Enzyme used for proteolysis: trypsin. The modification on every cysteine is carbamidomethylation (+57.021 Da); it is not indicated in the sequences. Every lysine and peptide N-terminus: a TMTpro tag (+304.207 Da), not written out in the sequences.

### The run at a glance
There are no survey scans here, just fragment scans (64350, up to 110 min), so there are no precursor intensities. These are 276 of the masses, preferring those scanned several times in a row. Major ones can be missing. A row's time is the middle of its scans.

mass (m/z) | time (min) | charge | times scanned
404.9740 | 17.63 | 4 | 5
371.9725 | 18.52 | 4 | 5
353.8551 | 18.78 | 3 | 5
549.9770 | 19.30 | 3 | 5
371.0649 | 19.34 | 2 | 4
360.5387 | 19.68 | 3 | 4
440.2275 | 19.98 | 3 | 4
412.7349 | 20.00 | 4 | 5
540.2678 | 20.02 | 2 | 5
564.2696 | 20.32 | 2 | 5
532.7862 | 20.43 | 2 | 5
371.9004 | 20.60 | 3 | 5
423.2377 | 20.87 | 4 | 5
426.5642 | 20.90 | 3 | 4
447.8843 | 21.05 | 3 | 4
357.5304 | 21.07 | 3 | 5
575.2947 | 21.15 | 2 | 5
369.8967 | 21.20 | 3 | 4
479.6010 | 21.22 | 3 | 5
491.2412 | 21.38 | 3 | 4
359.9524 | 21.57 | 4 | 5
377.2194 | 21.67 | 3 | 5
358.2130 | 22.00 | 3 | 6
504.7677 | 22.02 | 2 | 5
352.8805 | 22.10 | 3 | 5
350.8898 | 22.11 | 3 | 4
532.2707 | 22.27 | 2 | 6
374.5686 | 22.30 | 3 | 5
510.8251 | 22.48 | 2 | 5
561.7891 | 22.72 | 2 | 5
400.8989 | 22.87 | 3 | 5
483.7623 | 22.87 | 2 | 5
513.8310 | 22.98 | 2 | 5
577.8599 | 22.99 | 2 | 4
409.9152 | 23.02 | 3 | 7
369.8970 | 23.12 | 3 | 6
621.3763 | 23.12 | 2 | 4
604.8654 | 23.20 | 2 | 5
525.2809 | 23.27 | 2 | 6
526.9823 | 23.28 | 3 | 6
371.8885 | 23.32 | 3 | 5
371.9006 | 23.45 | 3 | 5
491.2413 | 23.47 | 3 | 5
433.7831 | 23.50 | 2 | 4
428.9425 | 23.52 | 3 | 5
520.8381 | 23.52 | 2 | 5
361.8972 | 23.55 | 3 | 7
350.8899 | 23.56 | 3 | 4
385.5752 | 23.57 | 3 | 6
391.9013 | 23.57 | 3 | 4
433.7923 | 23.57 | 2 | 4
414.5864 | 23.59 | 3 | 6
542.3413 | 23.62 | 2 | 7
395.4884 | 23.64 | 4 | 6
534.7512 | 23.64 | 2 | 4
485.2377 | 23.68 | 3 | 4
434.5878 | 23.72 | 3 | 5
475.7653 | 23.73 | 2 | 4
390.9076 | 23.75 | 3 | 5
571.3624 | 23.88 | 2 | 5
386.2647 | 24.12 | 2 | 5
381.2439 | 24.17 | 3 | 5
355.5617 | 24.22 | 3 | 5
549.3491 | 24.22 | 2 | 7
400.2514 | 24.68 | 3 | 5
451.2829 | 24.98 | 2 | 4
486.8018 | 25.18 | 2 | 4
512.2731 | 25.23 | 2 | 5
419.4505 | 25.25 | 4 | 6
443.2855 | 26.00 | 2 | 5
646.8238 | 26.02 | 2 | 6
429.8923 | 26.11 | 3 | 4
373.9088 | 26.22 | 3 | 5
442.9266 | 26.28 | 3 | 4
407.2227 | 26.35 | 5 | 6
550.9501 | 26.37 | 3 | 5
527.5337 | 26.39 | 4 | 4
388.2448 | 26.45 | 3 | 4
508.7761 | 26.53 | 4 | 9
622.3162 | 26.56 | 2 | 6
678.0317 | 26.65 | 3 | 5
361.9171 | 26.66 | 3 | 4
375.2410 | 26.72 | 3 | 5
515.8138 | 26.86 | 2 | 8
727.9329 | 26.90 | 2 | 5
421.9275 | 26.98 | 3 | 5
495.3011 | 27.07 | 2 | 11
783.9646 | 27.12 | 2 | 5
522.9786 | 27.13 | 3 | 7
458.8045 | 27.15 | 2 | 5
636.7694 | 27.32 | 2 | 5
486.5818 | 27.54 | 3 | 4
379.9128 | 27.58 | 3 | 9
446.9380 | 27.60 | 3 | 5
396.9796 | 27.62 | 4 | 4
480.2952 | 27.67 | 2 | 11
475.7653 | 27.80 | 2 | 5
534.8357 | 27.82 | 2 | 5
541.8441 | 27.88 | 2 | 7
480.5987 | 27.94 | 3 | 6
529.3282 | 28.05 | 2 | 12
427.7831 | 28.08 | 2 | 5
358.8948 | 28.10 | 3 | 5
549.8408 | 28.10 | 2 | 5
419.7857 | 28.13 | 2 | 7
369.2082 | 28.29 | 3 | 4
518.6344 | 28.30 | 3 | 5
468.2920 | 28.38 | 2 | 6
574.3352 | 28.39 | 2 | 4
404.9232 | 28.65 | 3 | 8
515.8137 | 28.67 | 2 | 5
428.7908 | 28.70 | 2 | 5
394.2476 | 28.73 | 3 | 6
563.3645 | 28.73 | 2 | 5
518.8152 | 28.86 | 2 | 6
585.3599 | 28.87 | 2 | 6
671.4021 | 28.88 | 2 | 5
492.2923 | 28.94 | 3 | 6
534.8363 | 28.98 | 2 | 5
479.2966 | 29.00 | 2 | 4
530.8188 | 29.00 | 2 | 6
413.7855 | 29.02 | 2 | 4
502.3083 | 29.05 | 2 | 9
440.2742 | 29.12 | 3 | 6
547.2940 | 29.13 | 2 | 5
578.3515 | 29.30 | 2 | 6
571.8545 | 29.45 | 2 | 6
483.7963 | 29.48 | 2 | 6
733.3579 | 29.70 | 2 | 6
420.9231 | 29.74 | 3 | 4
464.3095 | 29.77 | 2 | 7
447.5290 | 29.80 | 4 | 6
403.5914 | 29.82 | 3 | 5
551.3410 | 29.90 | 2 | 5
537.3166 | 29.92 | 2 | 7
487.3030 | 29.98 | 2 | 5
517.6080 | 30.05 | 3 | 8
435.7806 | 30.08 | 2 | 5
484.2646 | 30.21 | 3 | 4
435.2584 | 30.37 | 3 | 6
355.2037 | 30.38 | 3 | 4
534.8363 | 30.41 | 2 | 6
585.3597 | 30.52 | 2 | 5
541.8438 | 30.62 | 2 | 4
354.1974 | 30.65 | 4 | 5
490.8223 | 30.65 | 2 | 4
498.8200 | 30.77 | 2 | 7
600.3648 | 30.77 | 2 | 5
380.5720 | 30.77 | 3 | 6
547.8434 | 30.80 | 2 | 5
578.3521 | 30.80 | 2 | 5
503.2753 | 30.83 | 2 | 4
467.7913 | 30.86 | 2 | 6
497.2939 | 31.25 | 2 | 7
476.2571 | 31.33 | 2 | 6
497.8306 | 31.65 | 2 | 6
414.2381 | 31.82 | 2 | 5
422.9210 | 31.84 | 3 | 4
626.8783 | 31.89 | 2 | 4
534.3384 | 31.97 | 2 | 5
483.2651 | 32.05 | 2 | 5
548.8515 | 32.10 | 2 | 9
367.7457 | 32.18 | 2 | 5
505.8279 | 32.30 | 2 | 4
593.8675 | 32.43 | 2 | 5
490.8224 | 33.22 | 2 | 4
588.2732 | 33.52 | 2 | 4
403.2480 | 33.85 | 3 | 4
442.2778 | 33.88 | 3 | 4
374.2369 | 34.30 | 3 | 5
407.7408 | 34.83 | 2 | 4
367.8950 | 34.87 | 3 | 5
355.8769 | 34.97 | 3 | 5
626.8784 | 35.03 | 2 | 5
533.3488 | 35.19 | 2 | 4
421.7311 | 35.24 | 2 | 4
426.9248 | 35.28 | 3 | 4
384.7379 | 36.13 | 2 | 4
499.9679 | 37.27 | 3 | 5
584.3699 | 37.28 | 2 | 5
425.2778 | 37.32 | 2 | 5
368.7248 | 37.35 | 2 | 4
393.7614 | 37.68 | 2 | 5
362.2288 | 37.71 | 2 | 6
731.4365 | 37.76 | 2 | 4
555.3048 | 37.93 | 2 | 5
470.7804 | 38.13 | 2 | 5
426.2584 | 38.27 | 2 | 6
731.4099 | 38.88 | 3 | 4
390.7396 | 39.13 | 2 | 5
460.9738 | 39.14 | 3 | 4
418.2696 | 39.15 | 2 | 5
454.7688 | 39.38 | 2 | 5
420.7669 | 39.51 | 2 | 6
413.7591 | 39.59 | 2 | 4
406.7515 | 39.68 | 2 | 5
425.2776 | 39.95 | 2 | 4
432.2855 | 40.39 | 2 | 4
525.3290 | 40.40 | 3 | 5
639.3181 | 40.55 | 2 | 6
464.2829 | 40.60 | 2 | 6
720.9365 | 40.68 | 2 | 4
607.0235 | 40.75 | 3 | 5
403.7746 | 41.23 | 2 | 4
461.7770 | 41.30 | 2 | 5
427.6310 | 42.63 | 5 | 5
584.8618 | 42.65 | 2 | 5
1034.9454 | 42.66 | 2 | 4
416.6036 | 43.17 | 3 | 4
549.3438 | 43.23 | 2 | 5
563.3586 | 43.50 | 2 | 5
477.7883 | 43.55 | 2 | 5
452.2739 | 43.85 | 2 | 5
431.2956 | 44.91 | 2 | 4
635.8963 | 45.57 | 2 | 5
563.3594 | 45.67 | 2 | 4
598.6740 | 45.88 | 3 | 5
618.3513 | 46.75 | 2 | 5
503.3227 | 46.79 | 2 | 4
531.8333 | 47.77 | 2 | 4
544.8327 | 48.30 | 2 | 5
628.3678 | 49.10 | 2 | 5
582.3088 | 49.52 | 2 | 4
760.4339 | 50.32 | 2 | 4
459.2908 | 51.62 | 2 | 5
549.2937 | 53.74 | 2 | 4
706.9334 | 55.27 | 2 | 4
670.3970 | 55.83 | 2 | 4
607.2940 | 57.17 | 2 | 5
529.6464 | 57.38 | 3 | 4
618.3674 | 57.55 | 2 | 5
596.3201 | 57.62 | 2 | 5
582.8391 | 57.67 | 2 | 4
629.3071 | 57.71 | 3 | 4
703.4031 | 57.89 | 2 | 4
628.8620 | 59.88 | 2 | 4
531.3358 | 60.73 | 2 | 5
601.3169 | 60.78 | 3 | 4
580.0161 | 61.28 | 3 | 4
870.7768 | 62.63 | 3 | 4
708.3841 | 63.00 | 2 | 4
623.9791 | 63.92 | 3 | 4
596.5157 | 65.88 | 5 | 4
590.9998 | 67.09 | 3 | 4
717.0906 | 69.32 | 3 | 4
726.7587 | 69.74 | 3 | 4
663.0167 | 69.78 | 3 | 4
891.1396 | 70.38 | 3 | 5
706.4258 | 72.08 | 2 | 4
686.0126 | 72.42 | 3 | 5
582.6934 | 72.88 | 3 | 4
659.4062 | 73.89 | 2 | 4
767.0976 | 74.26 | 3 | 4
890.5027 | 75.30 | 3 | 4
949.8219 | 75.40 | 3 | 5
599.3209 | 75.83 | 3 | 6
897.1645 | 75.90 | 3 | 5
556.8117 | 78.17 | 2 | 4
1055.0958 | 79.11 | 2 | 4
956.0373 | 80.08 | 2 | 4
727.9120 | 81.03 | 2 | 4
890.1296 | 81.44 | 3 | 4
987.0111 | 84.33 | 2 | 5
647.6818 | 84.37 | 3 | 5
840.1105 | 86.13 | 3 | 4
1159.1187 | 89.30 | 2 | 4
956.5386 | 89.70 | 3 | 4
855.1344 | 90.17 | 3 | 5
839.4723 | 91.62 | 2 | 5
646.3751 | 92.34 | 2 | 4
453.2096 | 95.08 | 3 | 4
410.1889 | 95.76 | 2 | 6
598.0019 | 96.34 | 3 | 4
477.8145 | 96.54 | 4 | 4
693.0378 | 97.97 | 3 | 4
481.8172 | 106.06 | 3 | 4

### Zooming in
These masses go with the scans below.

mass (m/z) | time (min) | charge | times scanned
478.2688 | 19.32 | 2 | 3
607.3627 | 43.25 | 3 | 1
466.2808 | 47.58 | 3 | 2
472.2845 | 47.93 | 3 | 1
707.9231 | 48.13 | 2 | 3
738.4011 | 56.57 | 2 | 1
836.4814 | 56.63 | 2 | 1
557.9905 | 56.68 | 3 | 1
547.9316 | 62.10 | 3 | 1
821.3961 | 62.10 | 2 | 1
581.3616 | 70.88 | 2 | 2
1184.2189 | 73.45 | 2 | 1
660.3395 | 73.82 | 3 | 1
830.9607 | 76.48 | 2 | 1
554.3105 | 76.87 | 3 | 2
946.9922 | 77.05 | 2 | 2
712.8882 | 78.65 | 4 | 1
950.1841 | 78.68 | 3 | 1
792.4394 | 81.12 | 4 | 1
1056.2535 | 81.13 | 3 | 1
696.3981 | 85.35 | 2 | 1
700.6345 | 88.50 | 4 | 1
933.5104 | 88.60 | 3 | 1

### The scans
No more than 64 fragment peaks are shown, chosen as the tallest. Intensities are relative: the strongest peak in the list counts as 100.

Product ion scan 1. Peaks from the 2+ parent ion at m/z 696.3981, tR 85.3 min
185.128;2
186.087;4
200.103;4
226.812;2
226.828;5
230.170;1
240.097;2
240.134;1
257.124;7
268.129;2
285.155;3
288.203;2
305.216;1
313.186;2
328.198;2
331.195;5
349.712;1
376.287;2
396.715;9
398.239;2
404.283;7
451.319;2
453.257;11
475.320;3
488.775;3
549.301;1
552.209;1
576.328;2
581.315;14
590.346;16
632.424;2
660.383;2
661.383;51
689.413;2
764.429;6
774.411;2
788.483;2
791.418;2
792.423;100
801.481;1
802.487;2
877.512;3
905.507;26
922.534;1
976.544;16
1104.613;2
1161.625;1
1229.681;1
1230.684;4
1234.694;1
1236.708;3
Annotated peaks:
404.283,b(1) +V
475.320,b(2) +A
590.346,b(3) +D
661.383,b(4) +A
792.423,b(5) +M
905.507,b(6) +L
976.544,b(7) +A
1104.613,b(8) +Q
1161.625,b(9) +G
398.239,y(4)-18
774.411,b(5)-18
376.287,a(1)
764.429,a(5)
877.512,a(6)
185.128,int(LA)
186.087,int(QG)
200.103,int(AQ)
257.124,int(AQG)
285.155,int(QGV)
313.186,int(LAQ)
305.216,whole tag
Sequence: VADAMLAQGVI [very strong, 99%]

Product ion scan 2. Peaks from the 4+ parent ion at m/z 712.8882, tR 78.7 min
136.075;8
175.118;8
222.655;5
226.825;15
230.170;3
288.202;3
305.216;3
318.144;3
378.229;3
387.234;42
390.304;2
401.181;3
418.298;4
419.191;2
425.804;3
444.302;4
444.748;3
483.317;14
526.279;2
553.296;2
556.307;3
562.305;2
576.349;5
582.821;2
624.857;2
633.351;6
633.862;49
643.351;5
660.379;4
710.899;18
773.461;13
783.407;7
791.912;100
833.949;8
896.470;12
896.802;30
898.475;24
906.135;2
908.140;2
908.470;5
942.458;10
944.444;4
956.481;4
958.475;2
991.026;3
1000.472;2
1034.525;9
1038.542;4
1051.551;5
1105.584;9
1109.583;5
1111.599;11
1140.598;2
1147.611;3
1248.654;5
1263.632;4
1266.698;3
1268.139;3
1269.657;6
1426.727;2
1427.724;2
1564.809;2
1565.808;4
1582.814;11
Annotated peaks:
175.118,y(1) +R
288.202,y(2) +L
444.302,y(3) +R
222.655,y(3)^2
660.379,y(5) +SE
773.461,y(6) +L
387.234,y(6)^2
444.748,y(7)^2 +D
1051.551,y(8) +Y
526.279,y(8)^2
582.821,y(9)^2 +L
633.351,y(10)^2 +T
1582.814,y(13) +PGY
791.912,y(13)^2
942.458,y(16)^2 +GED
418.298,b(1) +L
425.804,b(2)^2 +K
483.317,b(3)^2 +D
576.349,b(5)^2 +GE
633.862,b(6)^2 +D
710.899,b(8)^2 +PG
1038.542,b(13)^2
643.351,y(5)-17
378.229,y(6)-18^2
1034.525,y(8)-17
1147.611,y(9)-17
1248.654,y(10)-17
1564.809,y(13)-18
783.407,y(13)-17^2
624.857,b(6)-18^2
833.949,b(10)-18^2
390.304,a(1)
318.144,int(PGY)
419.191,int(PGYT)
136.075,imm(Y)
305.216,whole tag
Sequence: LKDGEDPGYTLYDLSERLR [very strong, 99%]

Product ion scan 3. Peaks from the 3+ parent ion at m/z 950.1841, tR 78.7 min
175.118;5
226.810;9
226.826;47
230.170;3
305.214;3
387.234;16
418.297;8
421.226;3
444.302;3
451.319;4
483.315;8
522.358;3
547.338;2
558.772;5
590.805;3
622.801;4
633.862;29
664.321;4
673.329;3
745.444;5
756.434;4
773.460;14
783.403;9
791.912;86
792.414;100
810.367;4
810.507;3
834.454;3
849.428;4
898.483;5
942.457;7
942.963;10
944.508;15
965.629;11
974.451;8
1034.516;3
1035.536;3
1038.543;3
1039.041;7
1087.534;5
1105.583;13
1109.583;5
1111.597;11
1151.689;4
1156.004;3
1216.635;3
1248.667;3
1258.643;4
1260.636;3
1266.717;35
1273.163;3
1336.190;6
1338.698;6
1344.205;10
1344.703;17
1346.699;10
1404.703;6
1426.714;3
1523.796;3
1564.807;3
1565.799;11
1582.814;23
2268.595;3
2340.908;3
Same neutral mass as scan 2, in a different charge state and at about the same time. The peaks in common include that scan's b(13)^2, y(1), y(3), y(6), y(6)^2, y(13), y(13)^2 and y(16)^2.
Annotated peaks:
175.118,y(1) +R
444.302,y(3) +RL
773.460,y(6) +LSE
387.234,y(6)^2
1582.814,y(13)
791.912,y(13)^2
849.428,y(14)^2 +D
942.457,y(16)^2 +GE
418.297,b(1) +L
965.629,b(3) +KD
483.315,b(3)^2
1151.689,b(5) +GE
1266.717,b(6) +D
633.862,b(6)^2
1038.543,b(13)^2
756.434,y(6)-17
1034.516,y(8)-17
1248.667,y(10)-17
1564.807,y(13)-18
1565.799,y(13)-17
783.403,y(13)-17^2
944.508,precursor-17^3
305.214,whole tag
792.414,y(13)^2 M+1
942.963,y(16)^2 M+1
1039.041,b(13)^2 M+1
Sequence: LKDGEDPGYTLYDLSERLR [strong, 90%]

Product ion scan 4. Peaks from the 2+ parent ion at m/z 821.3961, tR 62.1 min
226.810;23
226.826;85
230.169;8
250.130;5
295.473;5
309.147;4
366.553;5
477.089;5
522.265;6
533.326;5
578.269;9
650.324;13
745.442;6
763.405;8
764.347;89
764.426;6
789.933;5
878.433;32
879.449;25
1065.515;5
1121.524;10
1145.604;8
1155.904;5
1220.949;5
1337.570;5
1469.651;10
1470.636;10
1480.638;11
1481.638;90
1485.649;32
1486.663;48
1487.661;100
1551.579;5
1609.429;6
Annotated peaks:
578.269,y(5)
764.347,y(6) +W
522.265,b(2) +GC
650.324,b(4) +GA
763.405,b(5) +L
878.433,b(6) +D
1121.524,b(8) +WG
Sequence: GCGALDWGMQSR [very strong, 99%]

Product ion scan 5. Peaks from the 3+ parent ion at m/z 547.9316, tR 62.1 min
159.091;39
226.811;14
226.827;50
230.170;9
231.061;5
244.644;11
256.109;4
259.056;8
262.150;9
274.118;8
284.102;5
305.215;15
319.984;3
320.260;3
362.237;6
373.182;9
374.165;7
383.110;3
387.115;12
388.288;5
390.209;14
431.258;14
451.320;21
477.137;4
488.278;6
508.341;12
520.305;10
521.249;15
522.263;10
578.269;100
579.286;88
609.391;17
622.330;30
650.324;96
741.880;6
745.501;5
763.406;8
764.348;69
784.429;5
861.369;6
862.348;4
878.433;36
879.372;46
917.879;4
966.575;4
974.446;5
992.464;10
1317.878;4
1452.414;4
The same neutral mass as scan 4, at another charge and at about the same time. Shared peaks include scan 4's b(2), b(4), b(5), b(6), y(5) and y(6).
Annotated peaks:
262.150,y(2) +SR
390.209,y(3) +Q
521.249,y(4) +M
578.269,y(5) +G
764.348,y(6) +W
879.372,y(7) +D
992.464,y(8) +L
362.237,b(1) +G
522.263,b(2) +C
579.286,b(3) +G
650.324,b(4) +A
763.406,b(5) +L
878.433,b(6) +D
373.182,y(3)-17
374.165,y(6)-17^2
861.369,y(7)-18
862.348,y(7)-17
974.446,y(8)-18
622.330,a(4)
159.091,imm(W)
305.215,whole tag
Sequence: GCGALDWGMQSR [very strong, 99%]

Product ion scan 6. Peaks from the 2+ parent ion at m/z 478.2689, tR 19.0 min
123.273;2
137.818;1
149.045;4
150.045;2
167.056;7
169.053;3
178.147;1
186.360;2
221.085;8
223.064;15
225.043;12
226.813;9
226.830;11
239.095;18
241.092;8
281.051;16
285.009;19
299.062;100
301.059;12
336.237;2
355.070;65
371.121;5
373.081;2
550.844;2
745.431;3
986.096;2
Annotated peaks: no ion series assigned
Sequence: unidentified

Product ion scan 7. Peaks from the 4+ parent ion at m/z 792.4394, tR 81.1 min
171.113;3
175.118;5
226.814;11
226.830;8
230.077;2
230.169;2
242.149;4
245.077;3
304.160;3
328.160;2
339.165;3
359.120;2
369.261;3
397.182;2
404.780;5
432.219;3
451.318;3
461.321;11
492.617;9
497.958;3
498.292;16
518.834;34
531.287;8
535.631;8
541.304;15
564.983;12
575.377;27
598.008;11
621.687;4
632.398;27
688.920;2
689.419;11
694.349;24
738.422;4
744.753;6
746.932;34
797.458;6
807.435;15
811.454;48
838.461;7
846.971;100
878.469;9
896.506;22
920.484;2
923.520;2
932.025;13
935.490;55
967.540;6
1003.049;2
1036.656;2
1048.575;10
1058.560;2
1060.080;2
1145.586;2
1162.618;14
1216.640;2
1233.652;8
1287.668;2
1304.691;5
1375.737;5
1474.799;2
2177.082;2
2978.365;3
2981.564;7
Annotated peaks:
175.118,y(1) +R
304.160,y(2) +E
432.219,y(3) +Q
531.287,y(4) +V
694.349,y(5) +Y
807.435,y(6) +I
878.469,y(7) +A
935.490,y(8) +G
1048.575,y(9) +L
1162.618,y(10) +N
1233.652,y(11) +A
1304.691,y(12) +A
1375.737,y(13) +A
1474.799,y(14) +V
369.261,b(1)^2 +K
404.780,b(2)^2 +A
461.321,b(3)^2 +L
1036.656,b(4) +D
518.834,b(4)^2
575.377,b(5)^2 +I
632.398,b(6)^2 +N
689.419,b(7)^2 +N
746.932,b(8)^2 +D
811.454,b(9)^2 +E
846.971,b(10)^2 +A
896.506,b(11)^2 +V
932.025,b(12)^2 +A
967.540,b(13)^2 +A
1060.080,b(15)^2 +AN
339.165,y(5)-17^2
1145.586,y(10)-17
1287.668,y(12)-17
738.422,b(8)-17^2
838.461,b(10)-17^2
171.113,int(AV)
230.077,int(ND)
242.149,int(AVA)
245.077,int(DE)
328.160,int(AAAN)
359.120,int(NDE)
Sequence: KALDINNDEAVAAANLGAIYVQER [very strong, 99%]

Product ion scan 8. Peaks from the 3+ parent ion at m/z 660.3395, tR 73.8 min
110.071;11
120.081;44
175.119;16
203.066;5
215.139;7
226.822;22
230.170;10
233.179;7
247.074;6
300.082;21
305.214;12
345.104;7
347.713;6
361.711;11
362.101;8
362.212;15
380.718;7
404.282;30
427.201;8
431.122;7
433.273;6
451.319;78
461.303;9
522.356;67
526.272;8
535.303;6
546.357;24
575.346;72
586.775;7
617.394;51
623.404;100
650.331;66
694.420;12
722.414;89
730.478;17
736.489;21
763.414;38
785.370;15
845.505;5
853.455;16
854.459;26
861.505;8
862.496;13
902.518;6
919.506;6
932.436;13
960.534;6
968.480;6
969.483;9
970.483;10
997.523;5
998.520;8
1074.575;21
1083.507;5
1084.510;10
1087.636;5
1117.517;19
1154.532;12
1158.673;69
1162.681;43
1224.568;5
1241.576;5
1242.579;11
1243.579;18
Annotated peaks:
175.119,y(1) +R
427.201,y(3) +HD
526.272,y(4) +V
785.370,y(6) +MQ
932.436,y(7) +F
1117.517,y(9) +GQ
535.303,b(2) +TE
650.331,b(3) +D
763.414,b(4) +I
919.506,b(6) +VG
110.071,imm(H)
120.081,imm(F)
305.214,whole tag
Sequence: TEDIVGQFMQVHDR [very strong, 99%]
Probable second peptide in the scan: VGNFMDDSAITAK, 3+, precursor 659.69. Ions: y(1) 451.319, b(2) 461.303, y(2) 522.356, b(3) 575.346, y(3) 623.404, b(4) 722.414, y(4) 736.489, b(5) 853.455, b(6) 968.480, b(7) 1083.507, b(9) 1241.576

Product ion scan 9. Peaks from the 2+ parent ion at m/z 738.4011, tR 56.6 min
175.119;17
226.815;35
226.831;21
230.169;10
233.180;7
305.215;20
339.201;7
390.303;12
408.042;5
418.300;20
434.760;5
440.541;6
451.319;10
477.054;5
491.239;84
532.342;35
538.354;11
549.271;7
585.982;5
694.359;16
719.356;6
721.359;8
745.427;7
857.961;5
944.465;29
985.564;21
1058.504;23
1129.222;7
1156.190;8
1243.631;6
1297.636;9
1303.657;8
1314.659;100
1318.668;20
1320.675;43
Annotated peaks:
175.119,y(1) +R
491.239,y(4) +MGQ
719.356,y(6) +ID
944.465,y(8) +PQ
1058.504,y(9) +N
418.300,b(1) +L
532.342,b(2) +N
985.564,b(6)
390.303,a(1)
339.201,int(PQI)
305.215,whole tag
Sequence: LNPQIDMGQR [very strong, 99%]

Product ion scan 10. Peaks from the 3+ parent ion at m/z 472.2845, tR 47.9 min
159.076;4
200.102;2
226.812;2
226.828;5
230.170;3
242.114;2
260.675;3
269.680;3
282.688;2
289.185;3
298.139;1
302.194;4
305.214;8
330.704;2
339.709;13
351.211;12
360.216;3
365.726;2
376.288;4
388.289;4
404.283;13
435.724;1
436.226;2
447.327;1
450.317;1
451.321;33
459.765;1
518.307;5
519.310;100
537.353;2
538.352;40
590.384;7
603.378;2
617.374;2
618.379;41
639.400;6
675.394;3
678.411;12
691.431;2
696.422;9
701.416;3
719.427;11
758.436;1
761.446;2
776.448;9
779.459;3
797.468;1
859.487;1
Annotated peaks:
451.321,y(1) +K
538.352,y(2) +S
269.680,y(2)^2
639.400,y(3) +T
696.422,y(4) +G
797.468,y(5) +T
404.283,b(1) +V
519.310,b(2) +D
618.379,b(3) +V
719.427,b(4) +T
776.448,b(5) +G
260.675,y(2)-18^2
678.411,y(4)-18
339.709,y(4)-18^2
779.459,y(5)-18
701.416,b(4)-18
758.436,b(5)-18
859.487,b(6)-18
376.288,a(1)
590.384,a(3)
691.431,a(4)
159.076,int(TG)
305.214,whole tag
Sequence: VDVTGTSK [very strong, 99%]

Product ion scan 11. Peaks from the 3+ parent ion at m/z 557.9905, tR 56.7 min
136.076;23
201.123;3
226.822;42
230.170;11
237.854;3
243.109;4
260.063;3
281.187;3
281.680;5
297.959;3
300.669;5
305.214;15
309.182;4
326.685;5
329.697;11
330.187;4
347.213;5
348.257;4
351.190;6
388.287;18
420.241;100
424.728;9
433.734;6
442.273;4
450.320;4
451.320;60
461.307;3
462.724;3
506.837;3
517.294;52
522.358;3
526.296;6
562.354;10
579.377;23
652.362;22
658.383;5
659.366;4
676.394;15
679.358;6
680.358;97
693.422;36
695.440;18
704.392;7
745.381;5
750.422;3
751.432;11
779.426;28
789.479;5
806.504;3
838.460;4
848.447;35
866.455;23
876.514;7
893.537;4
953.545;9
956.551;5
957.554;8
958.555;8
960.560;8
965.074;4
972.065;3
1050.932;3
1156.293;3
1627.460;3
Annotated peaks:
451.320,y(1) +K
579.377,y(2) +Q
693.422,y(3) +N
347.213,y(3)^2
806.504,y(4) +I
893.537,y(5) +S
420.241,b(1) +D
517.294,b(2) +P
680.358,b(3) +Y
779.426,b(4) +V
866.455,b(5) +S
562.354,y(2)-17
281.680,y(2)-17^2
676.394,y(3)-17
789.479,y(4)-17
876.514,y(5)-17
848.447,b(5)-18
652.362,a(3)
751.432,a(4)
838.460,a(5)
201.123,int(SI)
243.109,int(NQ)
136.076,imm(Y)
305.214,whole tag
Sequence: DPYVSINQK [very strong, 99%]

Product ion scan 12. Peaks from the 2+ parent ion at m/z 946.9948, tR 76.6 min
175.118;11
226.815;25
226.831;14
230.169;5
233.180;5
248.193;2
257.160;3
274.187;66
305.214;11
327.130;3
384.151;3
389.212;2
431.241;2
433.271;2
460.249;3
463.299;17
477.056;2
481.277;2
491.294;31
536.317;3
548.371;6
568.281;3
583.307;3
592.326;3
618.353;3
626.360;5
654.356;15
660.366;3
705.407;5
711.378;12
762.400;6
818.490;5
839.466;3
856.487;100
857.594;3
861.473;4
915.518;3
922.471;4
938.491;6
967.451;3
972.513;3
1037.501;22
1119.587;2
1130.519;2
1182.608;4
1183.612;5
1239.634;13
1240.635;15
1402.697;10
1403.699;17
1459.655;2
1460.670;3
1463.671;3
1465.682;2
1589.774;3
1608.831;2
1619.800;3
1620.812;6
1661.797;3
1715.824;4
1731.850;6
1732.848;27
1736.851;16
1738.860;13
Annotated peaks:
175.118,y(1) +R
274.187,y(2) +V
389.212,y(3) +D
460.249,y(4) +A
660.366,y(6) +SL
856.487,y(8) +PV
1182.608,y(11) +PND
1239.634,y(12) +G
1402.697,y(13) +Y
491.294,b(1) +W
654.356,b(2) +Y
711.378,b(3) +G
922.471,b(5) +PN
1037.501,b(6) +D
1619.800,b(12)
257.160,y(2)-17
839.466,y(8)-17
463.299,a(1)
626.360,a(2)
327.130,int(PND)
384.151,int(GPND)
583.307,int(PVSLAD)
305.214,whole tag
1183.612,y(11) M+1
1240.635,y(12) M+1
Sequence: WYGPNDPVSLADVR [very strong, 99%]
Probable second peptide in the scan: QNASGVVTGLTIDTGNNQQVLFTR, 3+, precursor 946.51. Ions: y(4) 536.317, b(3) 618.353, b(5) 762.400, b(6) 861.473, y(9) 1119.587

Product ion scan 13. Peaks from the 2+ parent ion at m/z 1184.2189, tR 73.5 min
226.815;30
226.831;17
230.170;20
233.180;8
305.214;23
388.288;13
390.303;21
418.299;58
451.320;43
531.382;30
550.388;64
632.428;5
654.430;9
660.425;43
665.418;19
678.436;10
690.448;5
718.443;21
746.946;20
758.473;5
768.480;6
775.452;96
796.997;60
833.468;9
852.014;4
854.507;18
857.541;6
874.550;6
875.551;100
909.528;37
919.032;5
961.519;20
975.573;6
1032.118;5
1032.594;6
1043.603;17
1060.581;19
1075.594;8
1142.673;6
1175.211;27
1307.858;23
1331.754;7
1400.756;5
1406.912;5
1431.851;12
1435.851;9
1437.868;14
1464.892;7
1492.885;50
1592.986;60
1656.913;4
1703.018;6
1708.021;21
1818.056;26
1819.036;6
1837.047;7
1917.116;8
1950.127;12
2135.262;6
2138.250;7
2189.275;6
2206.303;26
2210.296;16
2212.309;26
Annotated peaks:
451.320,y(1) +K
550.388,y(2) +V
665.418,y(3) +D
875.551,y(5) +PL
1307.858,y(6) +K
654.430,y(6)^2
1406.912,y(7) +V
768.480,y(8)^2 +E
1592.986,y(9) +G
796.997,y(9)^2
1708.021,y(10) +N[Deamidated]
854.507,y(10)^2
1837.047,y(11) +E
919.032,y(11)^2
1950.127,y(12) +L
975.573,y(12)^2
418.299,b(1) +I
531.382,b(2) +L
660.425,b(3) +E
775.452,b(4) +N[Deamidated]
961.519,b(6) +GE
1060.581,b(7) +V
1492.885,b(8) +K
746.946,b(8)^2
1703.018,b(10) +PL
852.014,b(10)^2
1818.056,b(11) +D
909.528,b(11)^2
1917.116,b(12) +V
857.541,y(5)-18
1819.036,y(11)-18
390.303,a(1)
632.428,a(3)
1032.594,a(7)
1464.892,a(8)
1175.211,precursor-18^2
718.443,int(GEVK)
758.473,int(EVKP)
305.214,whole tag
Sequence: ILEN[Deamidated]GEVKPLDVK [very strong, 99%]

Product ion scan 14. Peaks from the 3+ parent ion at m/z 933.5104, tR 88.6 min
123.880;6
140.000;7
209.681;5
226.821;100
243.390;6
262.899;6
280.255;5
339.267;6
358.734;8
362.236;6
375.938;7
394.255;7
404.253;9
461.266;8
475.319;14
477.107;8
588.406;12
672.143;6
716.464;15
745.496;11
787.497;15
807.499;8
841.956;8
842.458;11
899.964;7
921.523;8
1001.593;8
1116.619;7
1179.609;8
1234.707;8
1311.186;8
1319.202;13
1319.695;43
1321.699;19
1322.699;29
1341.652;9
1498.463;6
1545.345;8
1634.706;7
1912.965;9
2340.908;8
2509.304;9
Annotated peaks:
807.499,y(4)
404.253,y(4)^2
1234.707,y(8)
841.956,y(12)^2
1912.965,y(14) +DD
362.236,b(1) +G
475.319,b(2) +L
588.406,b(3) +L
716.464,b(4) +Q
787.497,b(5) +A
1001.593,b(7) +VD
1116.619,b(8) +D
842.458,y(12)^2 M+1
Sequence: GLLQAVDDFTAEAQLDKAER [very strong, 99%]

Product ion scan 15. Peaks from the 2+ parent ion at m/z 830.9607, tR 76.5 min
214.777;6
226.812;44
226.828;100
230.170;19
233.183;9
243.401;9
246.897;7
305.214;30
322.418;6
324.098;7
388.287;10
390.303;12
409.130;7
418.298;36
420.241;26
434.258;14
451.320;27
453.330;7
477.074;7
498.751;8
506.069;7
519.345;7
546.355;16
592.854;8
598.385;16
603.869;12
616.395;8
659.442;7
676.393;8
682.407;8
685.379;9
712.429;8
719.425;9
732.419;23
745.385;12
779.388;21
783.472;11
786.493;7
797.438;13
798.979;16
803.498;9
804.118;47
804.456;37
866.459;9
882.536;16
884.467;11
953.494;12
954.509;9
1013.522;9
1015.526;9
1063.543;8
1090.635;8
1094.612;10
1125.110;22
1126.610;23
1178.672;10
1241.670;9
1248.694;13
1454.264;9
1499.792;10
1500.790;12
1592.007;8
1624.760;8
Annotated peaks:
451.320,y(1) +K
598.385,y(2) +F
712.429,y(3) +N
783.472,y(4) +A
882.536,y(5) +V
1094.612,y(7) +PD
1241.670,y(8) +F
420.241,b(1) +D
779.388,b(4) +FPD
1063.543,b(7) +VAN
305.214,whole tag
Sequence: DFPDVANFK [very strong, 99%]

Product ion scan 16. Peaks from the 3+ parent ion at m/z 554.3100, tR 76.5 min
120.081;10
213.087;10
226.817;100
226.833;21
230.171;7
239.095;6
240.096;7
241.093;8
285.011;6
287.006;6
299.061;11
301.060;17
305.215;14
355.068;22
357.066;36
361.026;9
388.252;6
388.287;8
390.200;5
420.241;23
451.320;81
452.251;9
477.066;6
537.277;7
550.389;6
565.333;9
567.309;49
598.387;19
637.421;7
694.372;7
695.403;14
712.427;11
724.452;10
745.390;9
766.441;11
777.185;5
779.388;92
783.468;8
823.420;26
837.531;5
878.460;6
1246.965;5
Same neutral mass as scan 15, at another charge and at about the same time. The peaks in common include that scan's b(1), b(4), y(1), y(2), y(3) and y(4).
Annotated peaks:
451.320,y(1) +K
598.387,y(2) +F
712.427,y(3) +N
783.468,y(4) +A
420.241,b(1) +D
567.309,b(2) +F
779.388,b(4) +PD
878.460,b(5) +V
695.403,y(3)-17
766.441,y(4)-17
213.087,int(PD)
120.081,imm(F)
305.215,whole tag
Sequence: DFPDVANFK [very strong, 99%]

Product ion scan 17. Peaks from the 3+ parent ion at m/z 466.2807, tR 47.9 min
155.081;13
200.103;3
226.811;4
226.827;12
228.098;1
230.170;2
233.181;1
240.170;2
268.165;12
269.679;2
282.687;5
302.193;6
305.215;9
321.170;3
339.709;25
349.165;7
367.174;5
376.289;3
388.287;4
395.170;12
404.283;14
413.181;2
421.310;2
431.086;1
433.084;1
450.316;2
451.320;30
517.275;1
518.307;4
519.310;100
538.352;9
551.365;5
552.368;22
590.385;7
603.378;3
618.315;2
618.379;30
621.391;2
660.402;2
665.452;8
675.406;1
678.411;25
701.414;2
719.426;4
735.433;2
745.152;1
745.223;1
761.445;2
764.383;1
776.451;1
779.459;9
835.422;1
Against scan 10, the neutral mass is about 18.01 Da lighter. Recurring here: that scan's b(1), b(2), b(3), b(4), b(5), y(1), y(2) and y(2)^2. Shifted by that mass: that scan's y(3) to 621.391, y(4) to 678.411, y(5) to 779.459.
Annotated peaks:
451.320,y(1) +K
538.352,y(2) +S
269.679,y(2)^2
621.391,y(3) +T[Dehydrated]
678.411,y(4) +G
339.709,y(4)^2
779.459,y(5) +T
404.283,b(1) +V
519.310,b(2) +D
618.379,b(3) +V
719.426,b(4) +T
776.451,b(5) +G
603.378,y(3)-18
302.193,y(3)-18^2
660.402,y(4)-18
761.445,y(5)-18
701.414,b(4)-18
376.289,a(1)
590.385,a(3)
228.098,int(GT[Dehydrated]S)
305.215,whole tag
Sequence: VDVTGT[Dehydrated]SK [strong, 90%]

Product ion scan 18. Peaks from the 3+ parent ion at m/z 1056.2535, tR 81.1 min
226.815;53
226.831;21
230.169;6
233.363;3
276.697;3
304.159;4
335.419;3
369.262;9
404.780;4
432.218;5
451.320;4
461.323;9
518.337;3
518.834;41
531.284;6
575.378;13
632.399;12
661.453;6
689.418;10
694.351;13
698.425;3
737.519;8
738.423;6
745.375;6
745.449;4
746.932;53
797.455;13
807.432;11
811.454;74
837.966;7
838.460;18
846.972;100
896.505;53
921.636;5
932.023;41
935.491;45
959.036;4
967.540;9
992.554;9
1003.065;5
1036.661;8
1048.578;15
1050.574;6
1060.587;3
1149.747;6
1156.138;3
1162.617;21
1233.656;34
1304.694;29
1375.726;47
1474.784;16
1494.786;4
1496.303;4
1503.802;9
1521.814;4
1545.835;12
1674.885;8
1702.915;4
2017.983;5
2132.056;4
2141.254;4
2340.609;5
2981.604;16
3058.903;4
The same neutral mass as scan 7, in a different charge state and at about the same time. The peaks in common include scan 7's y(6), y(8), y(9), y(10), y(11), y(12), y(13) and y(14).
Annotated peaks:
304.159,y(2) +ER
432.218,y(3) +Q
531.284,y(4) +V
694.351,y(5) +Y
807.432,y(6) +I
935.491,y(8) +GA
1048.578,y(9) +L
1162.617,y(10) +N
1233.656,y(11) +A
1304.694,y(12) +A
1375.726,y(13) +A
1474.784,y(14) +V
1545.835,y(15) +A
1674.885,y(16) +E
2017.983,y(19) +NND
737.519,b(1) +K
369.262,b(1)^2
404.780,b(2)^2 +A
921.636,b(3) +L
461.323,b(3)^2
1036.661,b(4) +D
518.834,b(4)^2
1149.747,b(5) +I
575.378,b(5)^2
632.399,b(6)^2 +N
689.418,b(7)^2 +N
746.932,b(8)^2 +D
811.454,b(9)^2 +E
846.972,b(10)^2 +A
896.505,b(11)^2 +V
932.023,b(12)^2 +A
967.540,b(13)^2 +A
1003.065,b(14)^2 +A
738.423,b(8)-17^2
837.966,b(10)-18^2
838.460,b(10)-17^2
959.036,b(13)-17^2
1050.574,precursor-17^3
Sequence: KALDINNDEAVAAANLGAIYVQER [very strong, 99%]

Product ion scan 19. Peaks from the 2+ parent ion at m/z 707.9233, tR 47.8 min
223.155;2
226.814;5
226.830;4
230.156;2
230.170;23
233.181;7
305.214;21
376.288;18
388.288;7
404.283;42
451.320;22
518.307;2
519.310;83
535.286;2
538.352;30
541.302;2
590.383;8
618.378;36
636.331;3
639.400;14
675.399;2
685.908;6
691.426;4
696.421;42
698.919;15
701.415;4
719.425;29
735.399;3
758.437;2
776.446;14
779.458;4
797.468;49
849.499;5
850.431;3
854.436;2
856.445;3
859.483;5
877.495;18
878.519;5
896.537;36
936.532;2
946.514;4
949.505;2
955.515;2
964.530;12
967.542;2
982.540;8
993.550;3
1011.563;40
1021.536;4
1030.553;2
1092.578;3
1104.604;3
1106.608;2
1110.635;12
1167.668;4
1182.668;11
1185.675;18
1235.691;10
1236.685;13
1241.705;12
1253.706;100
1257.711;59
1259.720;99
The same neutral mass as scan 10, in a different charge state and at about the same time. Shared peaks include that scan's b(3), b(4), b(5), y(1), y(2), y(3), y(4) and y(5).
Annotated peaks:
451.320,y(1) +K
538.352,y(2) +S
639.400,y(3) +T
696.421,y(4) +G
797.468,y(5) +T
896.537,y(6) +V
1011.563,y(7) +D
404.283,b(1) +V
519.310,b(2) +D
618.378,b(3) +V
719.425,b(4) +T
776.446,b(5) +G
877.495,b(6) +T
964.530,b(7) +S
779.458,y(5)-18
878.519,y(6)-18
993.550,y(7)-18
701.415,b(4)-18
758.437,b(5)-18
859.483,b(6)-18
946.514,b(7)-18
376.288,a(1)
590.383,a(3)
849.499,a(6)
936.532,a(7)
698.919,precursor-18^2
305.214,whole tag
Sequence: VDVTGTSK [very strong, 99%]

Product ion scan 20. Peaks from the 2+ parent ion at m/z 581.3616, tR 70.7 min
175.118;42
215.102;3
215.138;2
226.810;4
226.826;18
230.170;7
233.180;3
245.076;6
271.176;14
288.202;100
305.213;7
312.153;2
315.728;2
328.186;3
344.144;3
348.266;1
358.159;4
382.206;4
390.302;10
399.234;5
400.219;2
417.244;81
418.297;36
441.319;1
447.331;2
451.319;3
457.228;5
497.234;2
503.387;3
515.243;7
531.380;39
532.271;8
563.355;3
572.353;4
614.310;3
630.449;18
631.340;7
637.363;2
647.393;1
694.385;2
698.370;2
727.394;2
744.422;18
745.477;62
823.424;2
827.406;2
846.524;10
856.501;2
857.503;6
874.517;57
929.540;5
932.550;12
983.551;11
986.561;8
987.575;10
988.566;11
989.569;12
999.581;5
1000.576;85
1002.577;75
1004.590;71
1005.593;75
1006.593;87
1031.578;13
Annotated peaks:
175.118,y(1) +R
288.202,y(2) +I
417.244,y(3) +E
532.271,y(4) +D
631.340,y(5) +V
744.422,y(6) +L
418.297,b(1) +L
531.380,b(2) +L
630.449,b(3) +V
745.477,b(4) +D
874.517,b(5) +E
271.176,y(2)-17
399.234,y(3)-18
400.219,y(3)-17
515.243,y(4)-17
614.310,y(5)-17
727.394,y(6)-17
856.501,b(5)-18
390.302,a(1)
503.387,a(2)
846.524,a(5)
572.353,precursor-18^2
215.102,int(VD)
245.076,int(DE)
328.186,int(LVD)
344.144,int(VDE)
358.159,int(DEI)
457.228,int(LVDE)
305.213,whole tag
Sequence: LLVDEIR [very strong, 99%]

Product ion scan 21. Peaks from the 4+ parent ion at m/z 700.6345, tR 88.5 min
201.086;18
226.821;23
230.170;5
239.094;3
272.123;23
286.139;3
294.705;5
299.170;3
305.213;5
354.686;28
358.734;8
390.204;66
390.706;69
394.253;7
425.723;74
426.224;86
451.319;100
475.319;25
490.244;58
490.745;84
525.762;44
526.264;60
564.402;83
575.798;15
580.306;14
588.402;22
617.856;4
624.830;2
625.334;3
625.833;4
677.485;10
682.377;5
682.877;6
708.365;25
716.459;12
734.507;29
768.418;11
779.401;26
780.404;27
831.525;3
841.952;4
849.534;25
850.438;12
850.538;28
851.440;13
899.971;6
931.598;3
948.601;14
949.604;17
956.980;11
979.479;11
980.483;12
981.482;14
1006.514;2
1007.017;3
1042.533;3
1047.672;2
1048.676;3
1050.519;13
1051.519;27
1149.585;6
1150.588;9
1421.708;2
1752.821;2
Annotated peaks:
617.856,y(8)^2
682.377,y(9)^2 +E
768.418,y(11)^2 +TA
841.952,y(12)^2 +F
956.980,y(14)^2 +DD
1006.514,y(15)^2 +V
475.319,b(2) +GL
588.402,b(3) +L
716.459,b(4) +Q
305.213,whole tag
682.877,y(9)^2 M+1
1007.017,y(15)^2 M+1
Sequence: GLLQAVDDFTAEAQLDKAER picked at isotope +1 [strong, 90%]

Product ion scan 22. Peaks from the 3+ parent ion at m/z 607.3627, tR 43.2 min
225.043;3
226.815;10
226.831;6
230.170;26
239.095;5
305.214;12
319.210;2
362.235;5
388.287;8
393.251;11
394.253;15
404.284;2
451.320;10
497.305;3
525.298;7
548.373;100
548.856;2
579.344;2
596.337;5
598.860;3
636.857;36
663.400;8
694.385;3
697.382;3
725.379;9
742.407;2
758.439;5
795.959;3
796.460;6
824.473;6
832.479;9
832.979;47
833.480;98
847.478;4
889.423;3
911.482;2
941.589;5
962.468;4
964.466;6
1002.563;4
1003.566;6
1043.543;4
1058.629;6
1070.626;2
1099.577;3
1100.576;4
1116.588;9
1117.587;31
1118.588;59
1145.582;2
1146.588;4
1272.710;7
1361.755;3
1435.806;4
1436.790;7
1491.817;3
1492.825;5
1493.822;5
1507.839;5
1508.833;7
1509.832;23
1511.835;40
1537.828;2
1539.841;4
Annotated peaks:
451.320,y(1) +K
548.373,y(2) +P
663.400,y(3) +D
362.235,b(1) +G
525.298,b(2) +Y
596.337,b(3) +A
725.379,b(4) +Q[Deamidated]
579.344,b(5)^2 +K
1272.710,b(6) +D
636.857,b(6)^2
497.305,a(2)
697.382,a(4)
305.214,whole tag
Sequence: GYAQ[Deamidated]KDPK [very strong, 99%]

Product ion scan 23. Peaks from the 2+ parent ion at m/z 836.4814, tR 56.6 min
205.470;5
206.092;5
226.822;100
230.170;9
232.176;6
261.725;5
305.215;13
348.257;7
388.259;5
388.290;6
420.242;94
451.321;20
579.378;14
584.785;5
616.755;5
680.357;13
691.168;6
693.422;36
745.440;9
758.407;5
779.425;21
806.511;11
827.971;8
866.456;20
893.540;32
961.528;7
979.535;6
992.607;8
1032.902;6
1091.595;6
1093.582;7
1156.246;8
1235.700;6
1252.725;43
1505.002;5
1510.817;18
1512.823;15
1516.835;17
The same neutral mass as scan 11, in a different charge state and at about the same time. Shared peaks include scan 11's b(3), b(4), b(5), y(1), y(2), y(3), y(4) and y(5).
Annotated peaks:
451.321,y(1) +K
579.378,y(2) +Q
693.422,y(3) +N
806.511,y(4) +I
893.540,y(5) +S
992.607,y(6) +V
1252.725,y(8) +PY
420.242,b(1) +D
680.357,b(3) +PY
779.425,b(4) +V
866.456,b(5) +S
979.535,b(6) +I
1093.582,b(7) +N
1235.700,y(8)-17
961.528,b(6)-18
827.971,precursor-17^2
305.215,whole tag
Sequence: DPYVSINQK [very strong, 99%]

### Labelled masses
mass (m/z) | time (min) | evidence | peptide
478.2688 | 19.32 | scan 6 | no label
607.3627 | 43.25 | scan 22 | GYAQ[Deamidated]KDPK
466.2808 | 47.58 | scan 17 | VDVTGT[Dehydrated]SK
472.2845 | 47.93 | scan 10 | VDVTGTSK
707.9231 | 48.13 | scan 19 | VDVTGTSK
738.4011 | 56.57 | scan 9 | LNPQIDMGQR
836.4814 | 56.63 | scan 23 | DPYVSINQK
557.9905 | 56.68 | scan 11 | DPYVSINQK
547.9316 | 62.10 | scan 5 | GCGALDWGMQSR
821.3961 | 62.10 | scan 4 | GCGALDWGMQSR
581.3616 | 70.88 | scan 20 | LLVDEIR
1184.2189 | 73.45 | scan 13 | ILEN[Deamidated]GEVKPLDVK
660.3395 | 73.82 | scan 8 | TEDIVGQFMQVHDR
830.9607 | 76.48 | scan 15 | DFPDVANFK
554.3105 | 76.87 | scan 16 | DFPDVANFK
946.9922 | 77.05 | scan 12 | WYGPNDPVSLADVR
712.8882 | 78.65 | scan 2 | LKDGEDPGYTLYDLSERLR
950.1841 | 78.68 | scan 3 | LKDGEDPGYTLYDLSERLR
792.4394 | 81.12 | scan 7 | KALDINNDEAVAAANLGAIYVQER
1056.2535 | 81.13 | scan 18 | KALDINNDEAVAAANLGAIYVQER
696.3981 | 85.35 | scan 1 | VADAMLAQGVI
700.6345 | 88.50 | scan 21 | GLLQAVDDFTAEAQLDKAER picked at isotope +1
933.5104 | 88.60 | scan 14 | GLLQAVDDFTAEAQLDKAER